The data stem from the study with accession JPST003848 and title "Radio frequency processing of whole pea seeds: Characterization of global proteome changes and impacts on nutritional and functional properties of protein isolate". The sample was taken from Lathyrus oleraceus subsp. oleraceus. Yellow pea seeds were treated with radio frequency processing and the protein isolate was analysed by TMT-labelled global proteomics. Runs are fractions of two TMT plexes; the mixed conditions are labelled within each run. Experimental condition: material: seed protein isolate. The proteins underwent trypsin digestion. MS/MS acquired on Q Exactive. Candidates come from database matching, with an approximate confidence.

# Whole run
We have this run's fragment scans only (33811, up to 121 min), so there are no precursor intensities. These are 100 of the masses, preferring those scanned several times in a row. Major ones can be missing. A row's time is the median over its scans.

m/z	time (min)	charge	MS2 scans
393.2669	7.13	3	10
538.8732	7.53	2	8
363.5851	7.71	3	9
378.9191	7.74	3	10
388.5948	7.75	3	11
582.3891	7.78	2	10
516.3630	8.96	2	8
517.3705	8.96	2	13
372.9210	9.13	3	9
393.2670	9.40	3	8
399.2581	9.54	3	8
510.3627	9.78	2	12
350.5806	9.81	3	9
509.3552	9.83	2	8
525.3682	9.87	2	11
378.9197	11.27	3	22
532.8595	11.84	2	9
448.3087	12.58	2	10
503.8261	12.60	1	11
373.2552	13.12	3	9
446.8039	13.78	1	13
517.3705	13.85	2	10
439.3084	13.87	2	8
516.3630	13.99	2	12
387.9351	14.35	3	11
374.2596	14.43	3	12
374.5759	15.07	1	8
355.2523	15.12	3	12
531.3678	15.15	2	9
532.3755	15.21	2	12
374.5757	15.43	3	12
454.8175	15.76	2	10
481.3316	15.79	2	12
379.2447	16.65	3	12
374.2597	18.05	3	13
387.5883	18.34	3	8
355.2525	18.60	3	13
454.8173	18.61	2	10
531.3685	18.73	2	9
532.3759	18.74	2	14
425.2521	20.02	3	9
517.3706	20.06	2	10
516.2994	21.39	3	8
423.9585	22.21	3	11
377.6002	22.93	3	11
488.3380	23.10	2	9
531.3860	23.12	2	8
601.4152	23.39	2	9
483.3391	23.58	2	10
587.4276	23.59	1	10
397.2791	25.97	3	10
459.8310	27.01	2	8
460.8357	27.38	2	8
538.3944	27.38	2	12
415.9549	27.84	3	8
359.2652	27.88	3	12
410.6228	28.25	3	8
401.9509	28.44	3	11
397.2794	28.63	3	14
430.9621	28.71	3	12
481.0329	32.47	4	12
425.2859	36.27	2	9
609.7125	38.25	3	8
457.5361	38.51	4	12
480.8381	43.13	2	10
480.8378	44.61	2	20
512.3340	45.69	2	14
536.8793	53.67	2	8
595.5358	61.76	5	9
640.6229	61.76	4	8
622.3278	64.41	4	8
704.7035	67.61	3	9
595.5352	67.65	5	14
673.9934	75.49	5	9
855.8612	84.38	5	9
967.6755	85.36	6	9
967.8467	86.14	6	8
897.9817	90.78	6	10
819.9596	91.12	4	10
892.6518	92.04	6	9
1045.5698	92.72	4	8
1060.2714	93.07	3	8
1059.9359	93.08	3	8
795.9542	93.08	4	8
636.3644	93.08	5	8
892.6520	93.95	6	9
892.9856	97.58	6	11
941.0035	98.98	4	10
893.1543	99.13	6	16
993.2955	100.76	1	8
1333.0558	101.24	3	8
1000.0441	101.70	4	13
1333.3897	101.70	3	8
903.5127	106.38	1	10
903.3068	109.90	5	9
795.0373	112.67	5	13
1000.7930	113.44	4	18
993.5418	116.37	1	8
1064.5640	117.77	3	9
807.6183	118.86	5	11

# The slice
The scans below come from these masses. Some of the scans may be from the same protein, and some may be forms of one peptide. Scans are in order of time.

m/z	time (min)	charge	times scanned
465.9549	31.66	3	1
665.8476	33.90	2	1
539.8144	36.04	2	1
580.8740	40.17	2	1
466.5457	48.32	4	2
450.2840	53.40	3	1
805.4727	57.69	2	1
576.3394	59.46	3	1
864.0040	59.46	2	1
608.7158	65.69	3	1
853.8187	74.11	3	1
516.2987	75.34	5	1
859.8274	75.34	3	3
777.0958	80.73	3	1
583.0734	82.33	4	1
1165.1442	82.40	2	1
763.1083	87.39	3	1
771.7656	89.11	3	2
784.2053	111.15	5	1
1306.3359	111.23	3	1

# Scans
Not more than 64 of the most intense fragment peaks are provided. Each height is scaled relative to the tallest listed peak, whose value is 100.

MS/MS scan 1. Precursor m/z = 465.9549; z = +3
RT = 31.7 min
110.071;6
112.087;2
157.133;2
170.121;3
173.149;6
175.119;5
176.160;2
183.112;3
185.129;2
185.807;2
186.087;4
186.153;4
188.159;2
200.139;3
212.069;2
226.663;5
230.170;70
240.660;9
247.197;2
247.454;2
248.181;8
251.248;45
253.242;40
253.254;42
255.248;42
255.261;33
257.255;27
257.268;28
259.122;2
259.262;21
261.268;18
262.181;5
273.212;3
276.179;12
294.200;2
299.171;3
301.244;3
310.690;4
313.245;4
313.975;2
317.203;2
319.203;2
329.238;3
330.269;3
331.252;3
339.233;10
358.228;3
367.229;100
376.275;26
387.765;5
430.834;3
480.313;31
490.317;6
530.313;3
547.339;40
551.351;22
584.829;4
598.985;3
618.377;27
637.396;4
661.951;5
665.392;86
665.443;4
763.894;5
Likeliest peptide: (+229.16)-HIANIAGNK(+229.16)
Match confidence: fairly confident, 90%
Next best: (+229.16)-HIANLAGNK(+229.16) (doubtful, 5%)
Assigned peaks (first sequence): {"H immonium": 110.07, "int IA-CO": 157.13, "int IA": 185.13, "int AN": 186.09, "intact tag": 230.17, "b2^2": 240.66, "b3^2": 276.18, "int IAN": 299.17, "a1": 339.23, "b1": 367.23, "y1": 376.28, "b2": 480.31, "y2": 490.32, "y3-NH3": 530.31, "y3": 547.34, "b3": 551.35, "y4": 618.38, "a4": 637.40, "b4": 665.39}

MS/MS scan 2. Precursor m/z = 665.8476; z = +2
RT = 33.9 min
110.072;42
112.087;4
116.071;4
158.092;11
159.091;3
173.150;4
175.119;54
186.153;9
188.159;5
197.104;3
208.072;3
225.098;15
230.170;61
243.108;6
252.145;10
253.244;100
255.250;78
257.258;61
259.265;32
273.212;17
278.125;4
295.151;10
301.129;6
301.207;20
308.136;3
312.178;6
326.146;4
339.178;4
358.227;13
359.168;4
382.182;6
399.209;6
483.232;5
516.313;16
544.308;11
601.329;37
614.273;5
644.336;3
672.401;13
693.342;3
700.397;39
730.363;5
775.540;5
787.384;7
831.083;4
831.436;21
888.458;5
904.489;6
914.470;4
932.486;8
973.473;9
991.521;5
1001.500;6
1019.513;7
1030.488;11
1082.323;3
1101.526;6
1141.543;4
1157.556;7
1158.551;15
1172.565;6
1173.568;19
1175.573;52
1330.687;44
Likeliest peptide: (+229.16)-AGWGVMTSHR
Match confidence: confident, 99%
Assigned peaks: {"H immonium": 110.07, "R-NH3 immonium": 112.09, "y1-NH3": 158.09, "W immonium": 159.09, "y1": 175.12, "intact tag": 230.17, "a1": 273.21, "y2-NH3": 295.15, "int GWG": 301.13, "b1": 301.21, "int TSH-H2O": 308.14, "y2": 312.18, "int TSH": 326.15, "b2": 358.23, "y3-NH3": 382.18, "y3": 399.21, "y4-NH3": 483.23, "a3": 516.31, "b3": 544.31, "b4": 601.33, "y5-NH3": 614.27, "a5": 672.40, "b5": 700.40, "y6": 730.36, "y7": 787.38, "b6": 831.44, "a7": 904.49, "b7-H2O": 914.47, "b7": 932.49, "y8": 973.47, "a8": 991.52, "b8-H2O": 1001.50, "b8": 1019.51, "y9": 1030.49, "precursor": 1330.69}

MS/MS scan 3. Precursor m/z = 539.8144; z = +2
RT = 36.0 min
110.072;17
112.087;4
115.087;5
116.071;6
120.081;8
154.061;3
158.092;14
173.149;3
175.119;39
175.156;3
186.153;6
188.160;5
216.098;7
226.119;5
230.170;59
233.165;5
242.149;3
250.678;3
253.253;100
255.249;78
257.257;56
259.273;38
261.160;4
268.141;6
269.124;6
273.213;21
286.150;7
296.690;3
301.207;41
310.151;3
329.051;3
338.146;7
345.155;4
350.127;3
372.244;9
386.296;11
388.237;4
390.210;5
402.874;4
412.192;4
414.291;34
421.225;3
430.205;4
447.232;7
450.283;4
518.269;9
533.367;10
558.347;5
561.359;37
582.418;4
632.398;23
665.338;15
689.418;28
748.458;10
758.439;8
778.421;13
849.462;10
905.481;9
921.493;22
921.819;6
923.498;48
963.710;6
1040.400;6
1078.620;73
Likeliest peptide: (+229.16)-ALFAGSQR
Match confidence: confident, 99%
Assigned peaks: {"R-NH3 immonium": 112.09, "F immonium": 120.08, "y1-NH3": 158.09, "y1": 175.12, "int AGS": 216.10, "intact tag": 230.17, "a1": 273.21, "y2-NH3": 286.15, "b1": 301.21, "a2": 386.30, "y3": 390.21, "b2": 414.29, "y4-NH3": 430.21, "y4": 447.23, "y5": 518.27, "a3": 533.37, "b3": 561.36, "b4": 632.40, "y6": 665.34, "b5": 689.42, "b6-H2O": 758.44, "y7": 778.42, "precursor": 1078.62}

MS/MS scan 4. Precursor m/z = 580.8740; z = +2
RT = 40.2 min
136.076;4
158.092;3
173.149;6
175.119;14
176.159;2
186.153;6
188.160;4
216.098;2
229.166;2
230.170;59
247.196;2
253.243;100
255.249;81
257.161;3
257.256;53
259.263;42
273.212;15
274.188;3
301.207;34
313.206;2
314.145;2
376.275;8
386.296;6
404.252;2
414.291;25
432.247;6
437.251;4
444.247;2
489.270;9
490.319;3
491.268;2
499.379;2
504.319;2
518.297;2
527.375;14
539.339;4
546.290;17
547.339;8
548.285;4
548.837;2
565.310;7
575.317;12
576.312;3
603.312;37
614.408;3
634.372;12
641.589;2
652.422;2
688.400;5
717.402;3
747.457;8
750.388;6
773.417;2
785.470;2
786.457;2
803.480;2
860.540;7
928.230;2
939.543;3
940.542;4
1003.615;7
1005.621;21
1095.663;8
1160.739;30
Likeliest peptide: (+229.16)-ALLSGNK(+229.16)
Match confidence: confident, 99%
Assigned peaks: {"intact tag": 230.17, "a1": 273.21, "b1": 301.21, "y1": 376.28, "a2": 386.30, "b2": 414.29, "y2": 490.32, "a3": 499.38, "b3": 527.38, "y3": 547.34, "b4": 614.41, "y4": 634.37, "y5": 747.46, "b6": 785.47, "y6": 860.54, "precursor": 1160.74}
Probably mixed in: (+229.16)-AMGGGIGNTGQQYVR [z=3] - y1 175.12, y2 274.19, b2 432.25, y3 437.25, b3 489.27, b4 546.29, y4 565.31, b5 603.31, y6 750.39, b7 773.42

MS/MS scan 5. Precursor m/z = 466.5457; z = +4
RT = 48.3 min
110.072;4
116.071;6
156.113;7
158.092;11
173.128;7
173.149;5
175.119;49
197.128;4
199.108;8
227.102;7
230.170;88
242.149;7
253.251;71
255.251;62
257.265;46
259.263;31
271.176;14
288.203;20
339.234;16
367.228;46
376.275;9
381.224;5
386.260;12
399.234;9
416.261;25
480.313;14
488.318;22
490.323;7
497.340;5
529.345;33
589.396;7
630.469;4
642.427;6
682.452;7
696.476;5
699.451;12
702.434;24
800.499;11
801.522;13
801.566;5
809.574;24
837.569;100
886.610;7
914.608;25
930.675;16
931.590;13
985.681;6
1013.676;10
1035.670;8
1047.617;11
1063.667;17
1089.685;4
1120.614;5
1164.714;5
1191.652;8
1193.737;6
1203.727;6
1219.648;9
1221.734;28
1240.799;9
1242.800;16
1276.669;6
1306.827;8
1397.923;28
Likeliest peptide: (+229.16)-HLK(+229.16)PETGLLQLR
Match confidence: confident, 99%
Assigned peaks: {"H immonium": 110.07, "y1-NH3": 158.09, "y1": 175.12, "int PE-CO": 199.11, "int PE": 227.10, "intact tag": 230.17, "int LQ": 242.15, "y2-NH3": 271.18, "y2": 288.20, "a1": 339.23, "b1": 367.23, "y3-NH3": 399.23, "y3": 416.26, "b2": 480.31, "y4": 529.35, "y5": 642.43, "y6": 699.45, "y7": 800.50, "a3": 809.57, "b3": 837.57, "a5": 1035.67, "b5": 1063.67, "b6": 1164.71, "a7": 1193.74, "b7-H2O": 1203.73, "b7": 1221.73}

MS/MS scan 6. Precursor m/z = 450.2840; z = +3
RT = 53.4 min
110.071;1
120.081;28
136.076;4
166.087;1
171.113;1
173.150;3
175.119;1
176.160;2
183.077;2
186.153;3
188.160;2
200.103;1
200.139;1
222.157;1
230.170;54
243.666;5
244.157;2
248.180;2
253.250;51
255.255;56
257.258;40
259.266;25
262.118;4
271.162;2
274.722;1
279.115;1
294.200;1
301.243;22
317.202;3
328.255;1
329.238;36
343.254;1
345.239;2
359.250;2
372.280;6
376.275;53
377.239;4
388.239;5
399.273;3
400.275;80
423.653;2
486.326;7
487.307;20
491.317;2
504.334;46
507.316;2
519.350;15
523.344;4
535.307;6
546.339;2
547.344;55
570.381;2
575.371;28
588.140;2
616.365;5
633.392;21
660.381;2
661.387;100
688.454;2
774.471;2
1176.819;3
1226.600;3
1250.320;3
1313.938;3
Likeliest peptide: (+229.16)-VAFNIAQK(+229.16)
Match confidence: confident, 99%
Assigned peaks: {"F immonium": 120.08, "int AQ": 200.10, "intact tag": 230.17, "y2-NH3^2": 244.16, "int FN": 262.12, "a1": 301.24, "b1": 329.24, "y1-NH3": 359.25, "a2": 372.28, "y1": 376.28, "b2": 400.28, "y2-H2O": 486.33, "y2-NH3": 487.31, "y2": 504.33, "a3": 519.35, "b3": 547.34, "y3": 575.37, "a4": 633.39, "b4": 661.39, "y4": 688.45, "b5": 774.47}

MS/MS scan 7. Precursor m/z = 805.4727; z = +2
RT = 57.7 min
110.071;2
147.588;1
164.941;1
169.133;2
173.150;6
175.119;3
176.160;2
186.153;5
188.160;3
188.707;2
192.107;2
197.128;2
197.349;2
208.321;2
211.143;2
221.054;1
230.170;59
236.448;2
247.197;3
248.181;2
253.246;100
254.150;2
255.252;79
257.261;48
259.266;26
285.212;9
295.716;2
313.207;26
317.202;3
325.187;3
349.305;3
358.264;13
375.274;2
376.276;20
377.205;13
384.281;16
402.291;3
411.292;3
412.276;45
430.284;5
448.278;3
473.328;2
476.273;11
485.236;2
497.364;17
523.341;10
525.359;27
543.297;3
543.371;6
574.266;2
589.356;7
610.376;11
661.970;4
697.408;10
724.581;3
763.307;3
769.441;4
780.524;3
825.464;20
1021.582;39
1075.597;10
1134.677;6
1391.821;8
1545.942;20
Likeliest peptide: (+229.16)-M(+15.99)VLPVGASSFK(+229.16)
Match confidence: confident, 99%
Assigned peaks: {"intact tag": 230.17, "int PVG": 254.15, "int PVGA": 325.19, "y1-H2O": 358.26, "y1": 376.28, "b1": 377.21, "b2-CH4SO": 412.28, "a2": 448.28, "b2": 476.27, "y2": 523.34, "b3-CH4SO": 525.36, "b3": 589.36, "y3": 610.38, "y4": 697.41, "y6": 825.46, "y8": 1021.58, "y9": 1134.68}

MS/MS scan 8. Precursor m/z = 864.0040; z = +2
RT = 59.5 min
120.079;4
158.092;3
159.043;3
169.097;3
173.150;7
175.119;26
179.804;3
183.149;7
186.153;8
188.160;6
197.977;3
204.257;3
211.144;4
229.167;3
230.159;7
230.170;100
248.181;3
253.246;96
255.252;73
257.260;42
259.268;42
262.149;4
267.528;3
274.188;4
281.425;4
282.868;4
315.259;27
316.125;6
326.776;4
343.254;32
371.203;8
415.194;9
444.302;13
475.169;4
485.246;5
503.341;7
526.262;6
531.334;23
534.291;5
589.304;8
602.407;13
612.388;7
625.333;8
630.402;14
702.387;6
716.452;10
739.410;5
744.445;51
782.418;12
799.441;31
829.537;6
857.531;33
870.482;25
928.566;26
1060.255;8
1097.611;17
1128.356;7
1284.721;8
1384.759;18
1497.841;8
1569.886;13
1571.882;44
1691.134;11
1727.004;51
Likeliest peptide: (+229.16)-LTSVNLAPISGGNVR
Match confidence: confident, 99%
Assigned peaks: {"y1-NH3": 158.09, "y1": 175.12, "intact tag": 230.17, "y2": 274.19, "a1": 315.26, "int SGGN": 316.13, "b1": 343.25, "y3-NH3": 371.20, "b2": 444.30, "y5-NH3": 485.25, "a3": 503.34, "int PISGGN": 526.26, "b3": 531.33, "y6": 589.30, "a4": 602.41, "b4-H2O": 612.39, "b4": 630.40, "y7": 702.39, "a5": 716.45, "b5": 744.45, "y8-NH3": 782.42, "y8": 799.44, "a6": 829.54, "b6": 857.53, "y9": 870.48, "b7": 928.57, "y11": 1097.61, "y14": 1384.76, "precursor": 1727.00}

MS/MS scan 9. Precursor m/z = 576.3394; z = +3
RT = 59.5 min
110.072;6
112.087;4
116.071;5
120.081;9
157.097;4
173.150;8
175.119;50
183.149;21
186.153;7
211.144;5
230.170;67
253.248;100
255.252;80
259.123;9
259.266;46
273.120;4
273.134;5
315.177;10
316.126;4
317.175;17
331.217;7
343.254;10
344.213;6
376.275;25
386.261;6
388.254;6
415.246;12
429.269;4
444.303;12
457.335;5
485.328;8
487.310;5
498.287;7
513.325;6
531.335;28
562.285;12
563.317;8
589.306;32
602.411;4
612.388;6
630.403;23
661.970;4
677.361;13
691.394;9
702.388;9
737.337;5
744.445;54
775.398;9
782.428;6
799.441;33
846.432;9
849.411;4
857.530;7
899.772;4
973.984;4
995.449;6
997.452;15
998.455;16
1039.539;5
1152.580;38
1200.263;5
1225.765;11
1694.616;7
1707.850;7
The same neutral mass as scan 8, in a different charge state and at about the same time. Shared peaks include scan 8's b3, b4, b5, b6, y1, y6, y7 and y8.
Likeliest peptide: (+229.16)-LTSVNLAPISGGNVR
Match confidence: confident, 99%
Assigned peaks: {"R-NH3 immonium": 112.09, "y1": 175.12, "intact tag": 230.17, "int SGGN": 316.13, "b1": 343.25, "b2": 444.30, "b3-H2O": 513.33, "b3": 531.34, "y6": 589.31, "a4": 602.41, "b4-H2O": 612.39, "b4": 630.40, "y7": 702.39, "b5": 744.45, "y8": 799.44, "b6": 857.53}

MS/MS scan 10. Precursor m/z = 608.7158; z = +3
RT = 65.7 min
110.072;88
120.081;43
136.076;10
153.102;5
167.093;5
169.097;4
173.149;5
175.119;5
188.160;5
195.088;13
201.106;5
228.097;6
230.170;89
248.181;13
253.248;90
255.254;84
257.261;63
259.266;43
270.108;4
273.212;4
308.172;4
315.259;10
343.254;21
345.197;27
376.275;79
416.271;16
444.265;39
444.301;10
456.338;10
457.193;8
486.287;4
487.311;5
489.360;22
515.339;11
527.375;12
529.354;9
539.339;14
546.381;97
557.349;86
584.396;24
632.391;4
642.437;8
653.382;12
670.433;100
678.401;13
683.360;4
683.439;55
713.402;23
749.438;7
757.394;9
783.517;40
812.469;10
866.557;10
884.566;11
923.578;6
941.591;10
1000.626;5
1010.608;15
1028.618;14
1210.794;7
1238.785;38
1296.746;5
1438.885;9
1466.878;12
Likeliest peptide: (+229.16)-DVLLLTGSLHGIK(+229.16)
Match confidence: confident, 99%
Assigned peaks: {"H immonium": 110.07, "int HG-CO": 167.09, "int HG": 195.09, "intact tag": 230.17, "int LHG": 308.17, "b1": 345.20, "y1": 376.28, "a2": 416.27, "b2": 444.27, "y2": 489.36, "a3": 529.35, "b3-H2O": 539.34, "y3": 546.38, "b3": 557.35, "a4": 642.44, "b4": 670.43, "y4": 683.44, "b5": 783.52, "b6-H2O": 866.56, "b6": 884.57, "b7-H2O": 923.58, "b7": 941.59, "a8": 1000.63, "b8-H2O": 1010.61, "b8": 1028.62}

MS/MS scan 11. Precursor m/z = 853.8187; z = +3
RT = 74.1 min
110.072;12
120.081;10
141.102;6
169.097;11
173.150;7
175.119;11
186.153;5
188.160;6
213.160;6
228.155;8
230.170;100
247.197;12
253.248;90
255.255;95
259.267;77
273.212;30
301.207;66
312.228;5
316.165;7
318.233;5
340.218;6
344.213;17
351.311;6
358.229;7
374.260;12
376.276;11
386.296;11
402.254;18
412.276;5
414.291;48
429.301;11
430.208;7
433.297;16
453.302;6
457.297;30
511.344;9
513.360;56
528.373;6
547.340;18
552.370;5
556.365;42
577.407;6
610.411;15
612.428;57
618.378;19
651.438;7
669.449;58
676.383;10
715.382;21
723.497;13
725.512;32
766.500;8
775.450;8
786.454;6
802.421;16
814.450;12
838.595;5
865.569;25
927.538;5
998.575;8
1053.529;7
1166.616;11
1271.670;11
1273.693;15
Likeliest peptide: (+229.16)-NLVLPVPAFNVIN(-17.03)GGSHAGNK(+229.16)
Match confidence: tentative, 60%
Next best: (+229.16)-NLVLPVPAFN(-17.03)VINGGSHAGNK(+229.16) (doubtful, 5%); anything else (doubtful, 35%)
Assigned peaks (first sequence): {"H immonium": 110.07, "F immonium": 120.08, "intact tag": 230.17, "int PAF": 316.17, "b1": 344.21, "y1": 376.28, "a2": 429.30, "int PAFN": 430.21, "b2": 457.30, "a3": 528.37, "y3": 547.34, "b3": 556.37, "y4": 618.38, "b4-H2O": 651.44, "b4": 669.45, "b5": 766.50, "b6": 865.57, "y9": 1053.53, "y10": 1166.62}

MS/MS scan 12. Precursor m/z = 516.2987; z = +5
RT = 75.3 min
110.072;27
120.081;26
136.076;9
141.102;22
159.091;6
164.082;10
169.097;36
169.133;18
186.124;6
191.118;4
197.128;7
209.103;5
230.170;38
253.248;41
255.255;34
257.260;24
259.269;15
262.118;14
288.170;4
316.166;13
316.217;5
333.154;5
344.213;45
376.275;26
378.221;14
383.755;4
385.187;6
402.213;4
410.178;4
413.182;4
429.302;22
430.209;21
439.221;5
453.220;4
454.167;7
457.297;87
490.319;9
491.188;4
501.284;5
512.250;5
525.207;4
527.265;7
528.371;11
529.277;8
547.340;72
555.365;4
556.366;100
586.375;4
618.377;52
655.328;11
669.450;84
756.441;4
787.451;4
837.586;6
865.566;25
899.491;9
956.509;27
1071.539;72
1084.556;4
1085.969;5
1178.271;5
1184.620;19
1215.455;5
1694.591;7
Likeliest peptide: (+229.16)-NLVLPVPAFNVIN(+0.98)GGSHAGNK(+229.16)
Match confidence: fairly confident, 90%
Assigned peaks: {"H immonium": 110.07, "F immonium": 120.08, "int PA-CO": 141.10, "int PA": 169.10, "int PV-CO": 169.13, "int PV": 197.13, "int HA": 209.10, "intact tag": 230.17, "int FN": 262.12, "int PAF": 316.17, "a1": 316.22, "int AFN": 333.15, "b1": 344.21, "y1": 376.28, "y5^2": 378.22, "a2": 429.30, "int PAFN": 430.21, "b2": 457.30, "y2": 490.32, "y9-H2O^2": 527.27, "a3": 528.37, "int PAFNV": 529.28, "y3": 547.34, "b3": 556.37, "y4": 618.38, "b4": 669.45, "b6": 865.57, "y7": 899.49, "y8": 956.51, "y9": 1071.54, "y10": 1184.62}

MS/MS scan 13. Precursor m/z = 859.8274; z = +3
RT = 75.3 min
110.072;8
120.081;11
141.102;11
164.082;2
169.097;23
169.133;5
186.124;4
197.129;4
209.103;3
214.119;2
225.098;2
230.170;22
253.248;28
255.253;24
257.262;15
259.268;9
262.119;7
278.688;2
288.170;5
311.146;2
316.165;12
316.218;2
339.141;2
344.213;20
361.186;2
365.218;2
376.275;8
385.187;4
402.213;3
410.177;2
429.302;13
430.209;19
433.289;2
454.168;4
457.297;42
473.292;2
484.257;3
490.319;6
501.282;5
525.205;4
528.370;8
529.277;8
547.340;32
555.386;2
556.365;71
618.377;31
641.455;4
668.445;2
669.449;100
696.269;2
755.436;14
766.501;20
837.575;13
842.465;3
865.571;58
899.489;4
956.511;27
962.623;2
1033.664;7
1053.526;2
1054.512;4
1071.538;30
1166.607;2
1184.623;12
Same neutral mass as scan 12, at another charge and at about the same time. Shared peaks include that scan's y1, y2, y3, y4, y7, y8, y9 and y10.
Likeliest peptide: (+229.16)-NLVLPVPAFNVIN(+0.98)GGSHAGNK(+229.16)
Match confidence: confident, 99%
Assigned peaks: {"H immonium": 110.07, "F immonium": 120.08, "int PA-CO": 141.10, "int PA": 169.10, "int PV-CO": 169.13, "int NV-CO": 186.12, "int PV": 197.13, "int HA": 209.10, "int NV": 214.12, "int SH": 225.10, "intact tag": 230.17, "int FN": 262.12, "int PAF": 316.17, "a1": 316.22, "int GGSH": 339.14, "b1": 344.21, "int FNV": 361.19, "int PVPA": 365.22, "y1": 376.28, "a2": 429.30, "int PAFN": 430.21, "b2": 457.30, "y2-NH3": 473.29, "y2": 490.32, "a3": 528.37, "int PAFNV": 529.28, "y3": 547.34, "b3": 556.37, "y4": 618.38, "a4": 641.46, "b4": 669.45, "y5": 755.44, "b5": 766.50, "a6": 837.58, "y6": 842.47, "b6": 865.57, "y7": 899.49, "y8": 956.51, "b7": 962.62, "b8": 1033.66, "y9-H2O": 1053.53, "y9-NH3": 1054.51, "y9": 1071.54, "y10-H2O": 1166.61, "y10": 1184.62}

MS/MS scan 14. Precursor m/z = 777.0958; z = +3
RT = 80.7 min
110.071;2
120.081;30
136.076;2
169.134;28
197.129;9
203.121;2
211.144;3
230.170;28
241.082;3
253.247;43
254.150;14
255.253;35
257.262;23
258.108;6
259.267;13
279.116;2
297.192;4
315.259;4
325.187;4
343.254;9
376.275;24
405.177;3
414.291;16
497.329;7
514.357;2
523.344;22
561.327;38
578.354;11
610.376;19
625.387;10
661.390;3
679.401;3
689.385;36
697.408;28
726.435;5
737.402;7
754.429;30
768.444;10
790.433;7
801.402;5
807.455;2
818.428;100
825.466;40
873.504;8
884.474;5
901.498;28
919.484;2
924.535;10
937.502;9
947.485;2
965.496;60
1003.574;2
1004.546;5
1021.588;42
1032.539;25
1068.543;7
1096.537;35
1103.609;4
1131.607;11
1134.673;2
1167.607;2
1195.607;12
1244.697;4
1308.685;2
Compared with scan 7, this peptide measures about 719.33 Da heavier. Recurring here: that scan's y1, y2, y3, y4, y6, y8 and y9. Shifted by that mass: scan 7's b1 to 1096.54 (b7 here), b2 to 1195.61 (b8 here), b3 to 1308.69 (b9 here).
Likeliest peptide: (+229.16)-LAM(+15.99)QEFMVLPVGASSFK(+229.16)
Match confidence: confident, 99%
Assigned peaks: {"F immonium": 120.08, "int PV-CO": 169.13, "int PV": 197.13, "int LP": 211.14, "intact tag": 230.17, "int PVG": 254.15, "int QE": 258.11, "int FM": 279.12, "a1": 315.26, "int PVGA": 325.19, "b1": 343.25, "y1": 376.28, "int QEF": 405.18, "b2": 414.29, "b3-CH4SO": 497.33, "y2": 523.34, "b3": 561.33, "y3": 610.38, "b4-CH4SO": 625.39, "a4": 661.39, "y4-H2O": 679.40, "b4": 689.39, "y4": 697.41, "b5-CH4SO": 754.43, "y5": 768.44, "a5": 790.43, "b5-NH3": 801.40, "y6-H2O": 807.46, "b5": 818.43, "y6": 825.47, "b6-CH4SO": 901.50, "y7": 924.54, "a6": 937.50, "b6-H2O": 947.49, "b6": 965.50, "y8-H2O": 1003.57, "y8": 1021.59, "b7-CH4SO": 1032.54, "a7": 1068.54, "b7": 1096.54, "b8-CH4SO": 1131.61, "y9": 1134.67, "a8": 1167.61, "b8": 1195.61, "b9-CH4SO": 1244.70, "b9": 1308.69}

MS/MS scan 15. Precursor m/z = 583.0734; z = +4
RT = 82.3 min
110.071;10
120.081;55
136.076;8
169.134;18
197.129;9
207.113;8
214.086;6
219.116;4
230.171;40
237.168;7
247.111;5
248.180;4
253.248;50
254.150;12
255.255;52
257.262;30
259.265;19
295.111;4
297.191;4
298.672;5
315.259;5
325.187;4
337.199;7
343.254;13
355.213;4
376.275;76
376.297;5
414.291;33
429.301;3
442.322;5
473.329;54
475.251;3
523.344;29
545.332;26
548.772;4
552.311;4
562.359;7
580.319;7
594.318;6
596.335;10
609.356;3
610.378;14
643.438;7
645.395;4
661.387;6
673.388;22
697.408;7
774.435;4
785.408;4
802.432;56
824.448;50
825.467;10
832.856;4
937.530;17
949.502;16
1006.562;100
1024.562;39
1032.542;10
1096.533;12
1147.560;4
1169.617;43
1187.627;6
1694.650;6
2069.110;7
The same neutral mass as scan 14, at another charge, but 2 min later. A modification may sit on another residue here, which would move the fragments between the two sites. Shared peaks include scan 14's b1, b2, b7, y1, y2, y3, y4 and y6.
Likeliest peptide: (+229.16)-LAMQEFM(+15.99)VLPVGASSFK(+229.16)
Match confidence: confident, 99%
Assigned peaks: {"F immonium": 120.08, "intact tag": 230.17, "int PVG": 254.15, "a1": 315.26, "int PVGA": 325.19, "b1": 343.25, "y1": 376.28, "b2": 414.29, "y2": 523.34, "b3": 545.33, "y3": 610.38, "a4": 645.40, "b4": 673.39, "y4": 697.41, "a5": 774.44, "b5-NH3": 785.41, "b5": 802.43, "y6": 825.47, "b6": 949.50, "b7-CH4SO": 1032.54, "b7": 1096.53}

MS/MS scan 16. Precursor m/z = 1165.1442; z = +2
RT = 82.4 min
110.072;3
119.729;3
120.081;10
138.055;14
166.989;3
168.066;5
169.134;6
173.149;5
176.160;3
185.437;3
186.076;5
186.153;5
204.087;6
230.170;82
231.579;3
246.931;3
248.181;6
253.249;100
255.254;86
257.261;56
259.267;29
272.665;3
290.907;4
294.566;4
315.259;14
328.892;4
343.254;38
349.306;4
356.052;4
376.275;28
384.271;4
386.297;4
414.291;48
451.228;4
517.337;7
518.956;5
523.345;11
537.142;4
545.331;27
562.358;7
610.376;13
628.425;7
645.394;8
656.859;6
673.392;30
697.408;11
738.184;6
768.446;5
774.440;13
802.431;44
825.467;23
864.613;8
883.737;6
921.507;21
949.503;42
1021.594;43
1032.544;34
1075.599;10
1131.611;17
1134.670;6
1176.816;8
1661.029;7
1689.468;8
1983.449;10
The same neutral mass as scan 14, at another charge, but 2 min later. A modification may sit on another residue here, which would move the fragments between the two sites. The peaks in common include that scan's y1, y2, y3, y4, y5, y6, y8 and y9.
Likeliest peptide: (+229.16)-LAMQEFM(+15.99)VLPVGASSFK(+229.16)
Match confidence: confident, 99%
Assigned peaks: {"F immonium": 120.08, "intact tag": 230.17, "a1": 315.26, "b1": 343.25, "y1": 376.28, "a2": 386.30, "b2": 414.29, "a3": 517.34, "y2": 523.35, "b3": 545.33, "y3": 610.38, "a4": 645.39, "b4": 673.39, "y4": 697.41, "y5": 768.45, "a5": 774.44, "b5": 802.43, "y6": 825.47, "a6": 921.51, "b6": 949.50, "y8": 1021.59, "b7-CH4SO": 1032.54, "b8-CH4SO": 1131.61, "y9": 1134.67}

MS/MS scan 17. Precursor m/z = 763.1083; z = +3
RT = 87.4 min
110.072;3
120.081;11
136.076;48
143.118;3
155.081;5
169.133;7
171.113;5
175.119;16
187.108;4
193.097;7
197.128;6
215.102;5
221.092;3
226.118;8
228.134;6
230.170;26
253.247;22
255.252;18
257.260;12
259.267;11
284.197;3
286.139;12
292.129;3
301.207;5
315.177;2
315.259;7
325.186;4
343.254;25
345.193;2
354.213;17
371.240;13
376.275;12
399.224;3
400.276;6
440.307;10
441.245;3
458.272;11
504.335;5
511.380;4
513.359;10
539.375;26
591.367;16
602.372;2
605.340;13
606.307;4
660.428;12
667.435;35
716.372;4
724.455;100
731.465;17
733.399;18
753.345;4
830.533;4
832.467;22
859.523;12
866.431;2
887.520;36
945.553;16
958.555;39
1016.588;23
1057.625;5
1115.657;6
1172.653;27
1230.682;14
Likeliest peptide: (+229.16)-LPVQGYAVDVALVQFSPVR
Match confidence: confident, 99%
Assigned peaks: {"F immonium": 120.08, "Y immonium": 136.08, "int AV-CO": 143.12, "int PV-CO": 169.13, "int AV": 171.11, "y1": 175.12, "int VD-CO": 187.11, "int GY-CO": 193.10, "int PV": 197.13, "int VD": 215.10, "int GY": 221.09, "int VQ": 228.13, "intact tag": 230.17, "int VAL": 284.20, "int AVD": 286.14, "int GYA": 292.13, "a1": 315.26, "int PVQ": 325.19, "b1": 343.25, "y3-NH3": 354.21, "y3": 371.24, "int DVAL": 399.22, "b2": 440.31, "y4-NH3": 441.25, "y4": 458.27, "a3": 511.38, "b3": 539.38, "y5": 605.34, "b4": 667.44, "y6-NH3": 716.37, "b5": 724.46, "y6": 733.40, "y7": 832.47, "a6": 859.52, "b6": 887.52, "y8": 945.55, "b7": 958.56, "y9": 1016.59, "b8": 1057.63, "y10": 1115.66, "b9": 1172.65, "y11": 1230.68}

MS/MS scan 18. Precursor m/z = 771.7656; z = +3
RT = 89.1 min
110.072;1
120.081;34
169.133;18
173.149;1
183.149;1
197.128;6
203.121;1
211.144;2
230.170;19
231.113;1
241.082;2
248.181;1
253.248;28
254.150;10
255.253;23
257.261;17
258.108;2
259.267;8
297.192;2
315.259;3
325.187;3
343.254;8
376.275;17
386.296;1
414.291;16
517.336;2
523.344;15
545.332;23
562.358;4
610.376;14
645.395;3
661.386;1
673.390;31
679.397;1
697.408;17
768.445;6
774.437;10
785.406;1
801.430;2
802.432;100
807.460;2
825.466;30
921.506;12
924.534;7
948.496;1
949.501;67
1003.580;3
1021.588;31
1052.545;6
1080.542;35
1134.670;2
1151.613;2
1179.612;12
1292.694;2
Relative to scan 15, the neutral mass is about 15.99 Da lighter. Recurring here: scan 15's b4, b5, b6, y1, y2, y3, y4 and y6. Shifted by that mass: that scan's b7 to 1080.54.
Likeliest peptide: (+229.16)-LAMQEFMVLPVGASSFK(+229.16)
Match confidence: confident, 99%
Assigned peaks: {"F immonium": 120.08, "int PV-CO": 169.13, "int LP-CO": 183.15, "int PV": 197.13, "int LP": 211.14, "intact tag": 230.17, "int PVG": 254.15, "int QE": 258.11, "a1": 315.26, "int PVGA": 325.19, "b1": 343.25, "y1": 376.28, "a2": 386.30, "b2": 414.29, "a3": 517.34, "y2": 523.34, "b3": 545.33, "y3": 610.38, "a4": 645.40, "b4": 673.39, "y4-H2O": 679.40, "y4": 697.41, "y5": 768.45, "a5": 774.44, "b5-NH3": 785.41, "b5": 802.43, "y6-H2O": 807.46, "y6": 825.47, "a6": 921.51, "y7": 924.53, "b6": 949.50, "y8-H2O": 1003.58, "y8": 1021.59, "a7": 1052.55, "b7": 1080.54, "y9": 1134.67, "a8": 1151.61, "b8": 1179.61, "b9": 1292.69}

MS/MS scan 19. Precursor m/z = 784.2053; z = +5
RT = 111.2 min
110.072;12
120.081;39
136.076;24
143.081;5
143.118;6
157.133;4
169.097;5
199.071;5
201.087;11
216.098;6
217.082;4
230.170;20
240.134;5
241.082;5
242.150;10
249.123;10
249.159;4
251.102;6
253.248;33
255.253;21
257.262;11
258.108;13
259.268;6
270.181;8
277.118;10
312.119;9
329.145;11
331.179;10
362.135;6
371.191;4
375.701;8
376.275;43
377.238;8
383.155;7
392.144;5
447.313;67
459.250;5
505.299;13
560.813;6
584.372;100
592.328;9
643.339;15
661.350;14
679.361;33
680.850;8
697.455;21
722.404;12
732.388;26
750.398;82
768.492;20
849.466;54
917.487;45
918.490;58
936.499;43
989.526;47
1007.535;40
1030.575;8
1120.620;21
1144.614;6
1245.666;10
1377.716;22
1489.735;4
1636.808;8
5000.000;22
Likeliest peptide: [+229.1629]-FQSSAVSALQEAAESYLVGLFEDTNLC[+45.9877]AIHAK[+229.1629]
Match confidence: fairly confident, 90%
Assigned peaks: {"H immonium": 110.07, "F immonium": 120.08, "Y immonium": 136.08, "int AA": 143.08, "int ES-H2O": 199.07, "int EA": 201.09, "int QS": 216.10, "int ES": 217.08, "intact tag": 230.17, "int LQ": 242.15, "int FE-CO": 249.12, "int SY": 251.10, "int QE": 258.11, "int LVG": 270.18, "int FE": 277.12, "int QEA": 329.15, "int LQE": 371.19, "y1": 376.28, "b1": 377.24, "int FED": 392.14, "y2": 447.31, "y6^2": 459.25, "b2": 505.30, "y3": 584.37, "b3": 592.33, "b4-H2O": 661.35, "b4": 679.36, "y10^2": 680.85, "y4": 697.46, "a5": 722.40, "b5-H2O": 732.39, "b5": 750.40, "y5": 768.49, "b6": 849.47, "y6": 917.49, "b7-H2O": 918.49, "b7": 936.50, "b8-H2O": 989.53, "b8": 1007.54, "y7": 1030.58, "b9": 1120.62, "y8": 1144.61, "y9": 1245.67, "b11": 1377.72, "y11": 1489.74, "y12": 1636.81}

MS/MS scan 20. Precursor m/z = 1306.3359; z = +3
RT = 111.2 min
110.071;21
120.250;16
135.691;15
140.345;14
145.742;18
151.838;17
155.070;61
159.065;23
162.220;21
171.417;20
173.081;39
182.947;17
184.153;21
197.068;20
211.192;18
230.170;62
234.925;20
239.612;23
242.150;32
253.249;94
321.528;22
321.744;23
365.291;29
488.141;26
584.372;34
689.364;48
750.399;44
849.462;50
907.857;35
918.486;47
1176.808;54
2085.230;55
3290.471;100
The same neutral mass as scan 19, at another charge and at about the same time. The peaks in common include scan 19's b5, b6 and y3.
Likeliest peptide: [+229.1629]-FQSSAVSALQEAAESYLVGLFEDTNLC[+45.9877]AIHAK[+229.1629]
Match confidence: tentative, 60%
Next best: anything else (tentative, 40%)
Assigned peaks: {"H immonium": 110.07, "intact tag": 230.17, "y3": 584.37, "b5": 750.40, "b6": 849.46, "b7-H2O": 918.49}

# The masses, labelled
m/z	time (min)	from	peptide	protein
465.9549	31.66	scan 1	(+229.16)-HIANIAGNK(+229.16)	phosphopyruvate hydratase (A0A9D4XT24)
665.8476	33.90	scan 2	(+229.16)-AGWGVMTSHR	phosphopyruvate hydratase (A0A9D4XT24)
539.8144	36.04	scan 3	(+229.16)-ALFAGSQR	Probable glucan 1,3-alpha-glucosidase (A0A9D5AGN1)
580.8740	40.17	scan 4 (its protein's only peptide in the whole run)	(+229.16)-ALLSGNK(+229.16)	Leucine-rich repeat-containing N-terminal plant-type domain-containing protein (A0A9D4X4H5) (rests on one peptide)
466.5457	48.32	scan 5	(+229.16)-HLK(+229.16)PETGLLQLR	3-isopropylmalate dehydrogenase (A0A9D5AM99)
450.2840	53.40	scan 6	(+229.16)-VAFNIAQK(+229.16)	3-isopropylmalate dehydrogenase (A0A9D5AM99)
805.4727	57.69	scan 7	(+229.16)-M(+15.99)VLPVGASSFK(+229.16)	phosphopyruvate hydratase (A0A9D4XT24)
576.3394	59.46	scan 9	(+229.16)-LTSVNLAPISGGNVR	Probable glucan 1,3-alpha-glucosidase (A0A9D5AGN1)
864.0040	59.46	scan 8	(+229.16)-LTSVNLAPISGGNVR	Probable glucan 1,3-alpha-glucosidase (A0A9D5AGN1)
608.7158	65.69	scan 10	(+229.16)-DVLLLTGSLHGIK(+229.16)	3-isopropylmalate dehydrogenase (A0A9D5AM99)
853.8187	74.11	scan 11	(+229.16)-NLVLPVPAFNVIN(-17.03)GGSHAGNK(+229.16) (uncertain)	phosphopyruvate hydratase (A0A9D4XT24), if the peptide is right
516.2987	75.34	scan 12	(+229.16)-NLVLPVPAFNVIN(+0.98)GGSHAGNK(+229.16)	phosphopyruvate hydratase (A0A9D4XT24)
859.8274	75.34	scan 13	(+229.16)-NLVLPVPAFNVIN(+0.98)GGSHAGNK(+229.16)	phosphopyruvate hydratase (A0A9D4XT24)
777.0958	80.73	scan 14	(+229.16)-LAM(+15.99)QEFMVLPVGASSFK(+229.16)	phosphopyruvate hydratase (A0A9D4XT24)
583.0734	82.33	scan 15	(+229.16)-LAMQEFM(+15.99)VLPVGASSFK(+229.16)	phosphopyruvate hydratase (A0A9D4XT24)
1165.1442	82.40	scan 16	(+229.16)-LAMQEFM(+15.99)VLPVGASSFK(+229.16)	phosphopyruvate hydratase (A0A9D4XT24)
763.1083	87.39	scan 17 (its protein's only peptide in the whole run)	(+229.16)-LPVQGYAVDVALVQFSPVR	Uncharacterized protein (A0A9D5GV44) (rests on one peptide)
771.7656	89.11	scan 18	(+229.16)-LAMQEFMVLPVGASSFK(+229.16)	phosphopyruvate hydratase (A0A9D4XT24)
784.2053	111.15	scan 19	[+229.1629]-FQSSAVSALQEAAESYLVGLFEDTNLC[+45.9877]AIHAK[+229.1629]	a variant or close relative of Histone H3.2 (P68427)
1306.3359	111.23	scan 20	[+229.1629]-FQSSAVSALQEAAESYLVGLFEDTNLC[+45.9877]AIHAK[+229.1629] (uncertain)	a variant or close relative of Histone H3.2 (P68427), if the peptide is right

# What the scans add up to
- Scans 1, 2, 7, 12, 13, 14, 15, 16 and 18: 5 peptides of phosphopyruvate hydratase (KIW84_031434, A0A9D4XT24). These scans cover residues 138-184 and 372-381 of its 444 residues. Scan 11 may belong here too.
- Scans 3, 8 and 9: 2 peptides of Probable glucan 1,3-alpha-glucosidase (KIW84_051910, A0A9D5AGN1). These scans cover residues 566-573 and 833-847 of its 914 residues.
- Scans 5, 6 and 10: 3 peptides of 3-isopropylmalate dehydrogenase (KIW84_058357, A0A9D5AM99). These scans cover residues 64-76, 126-137 and 216-223 of its 408 residues.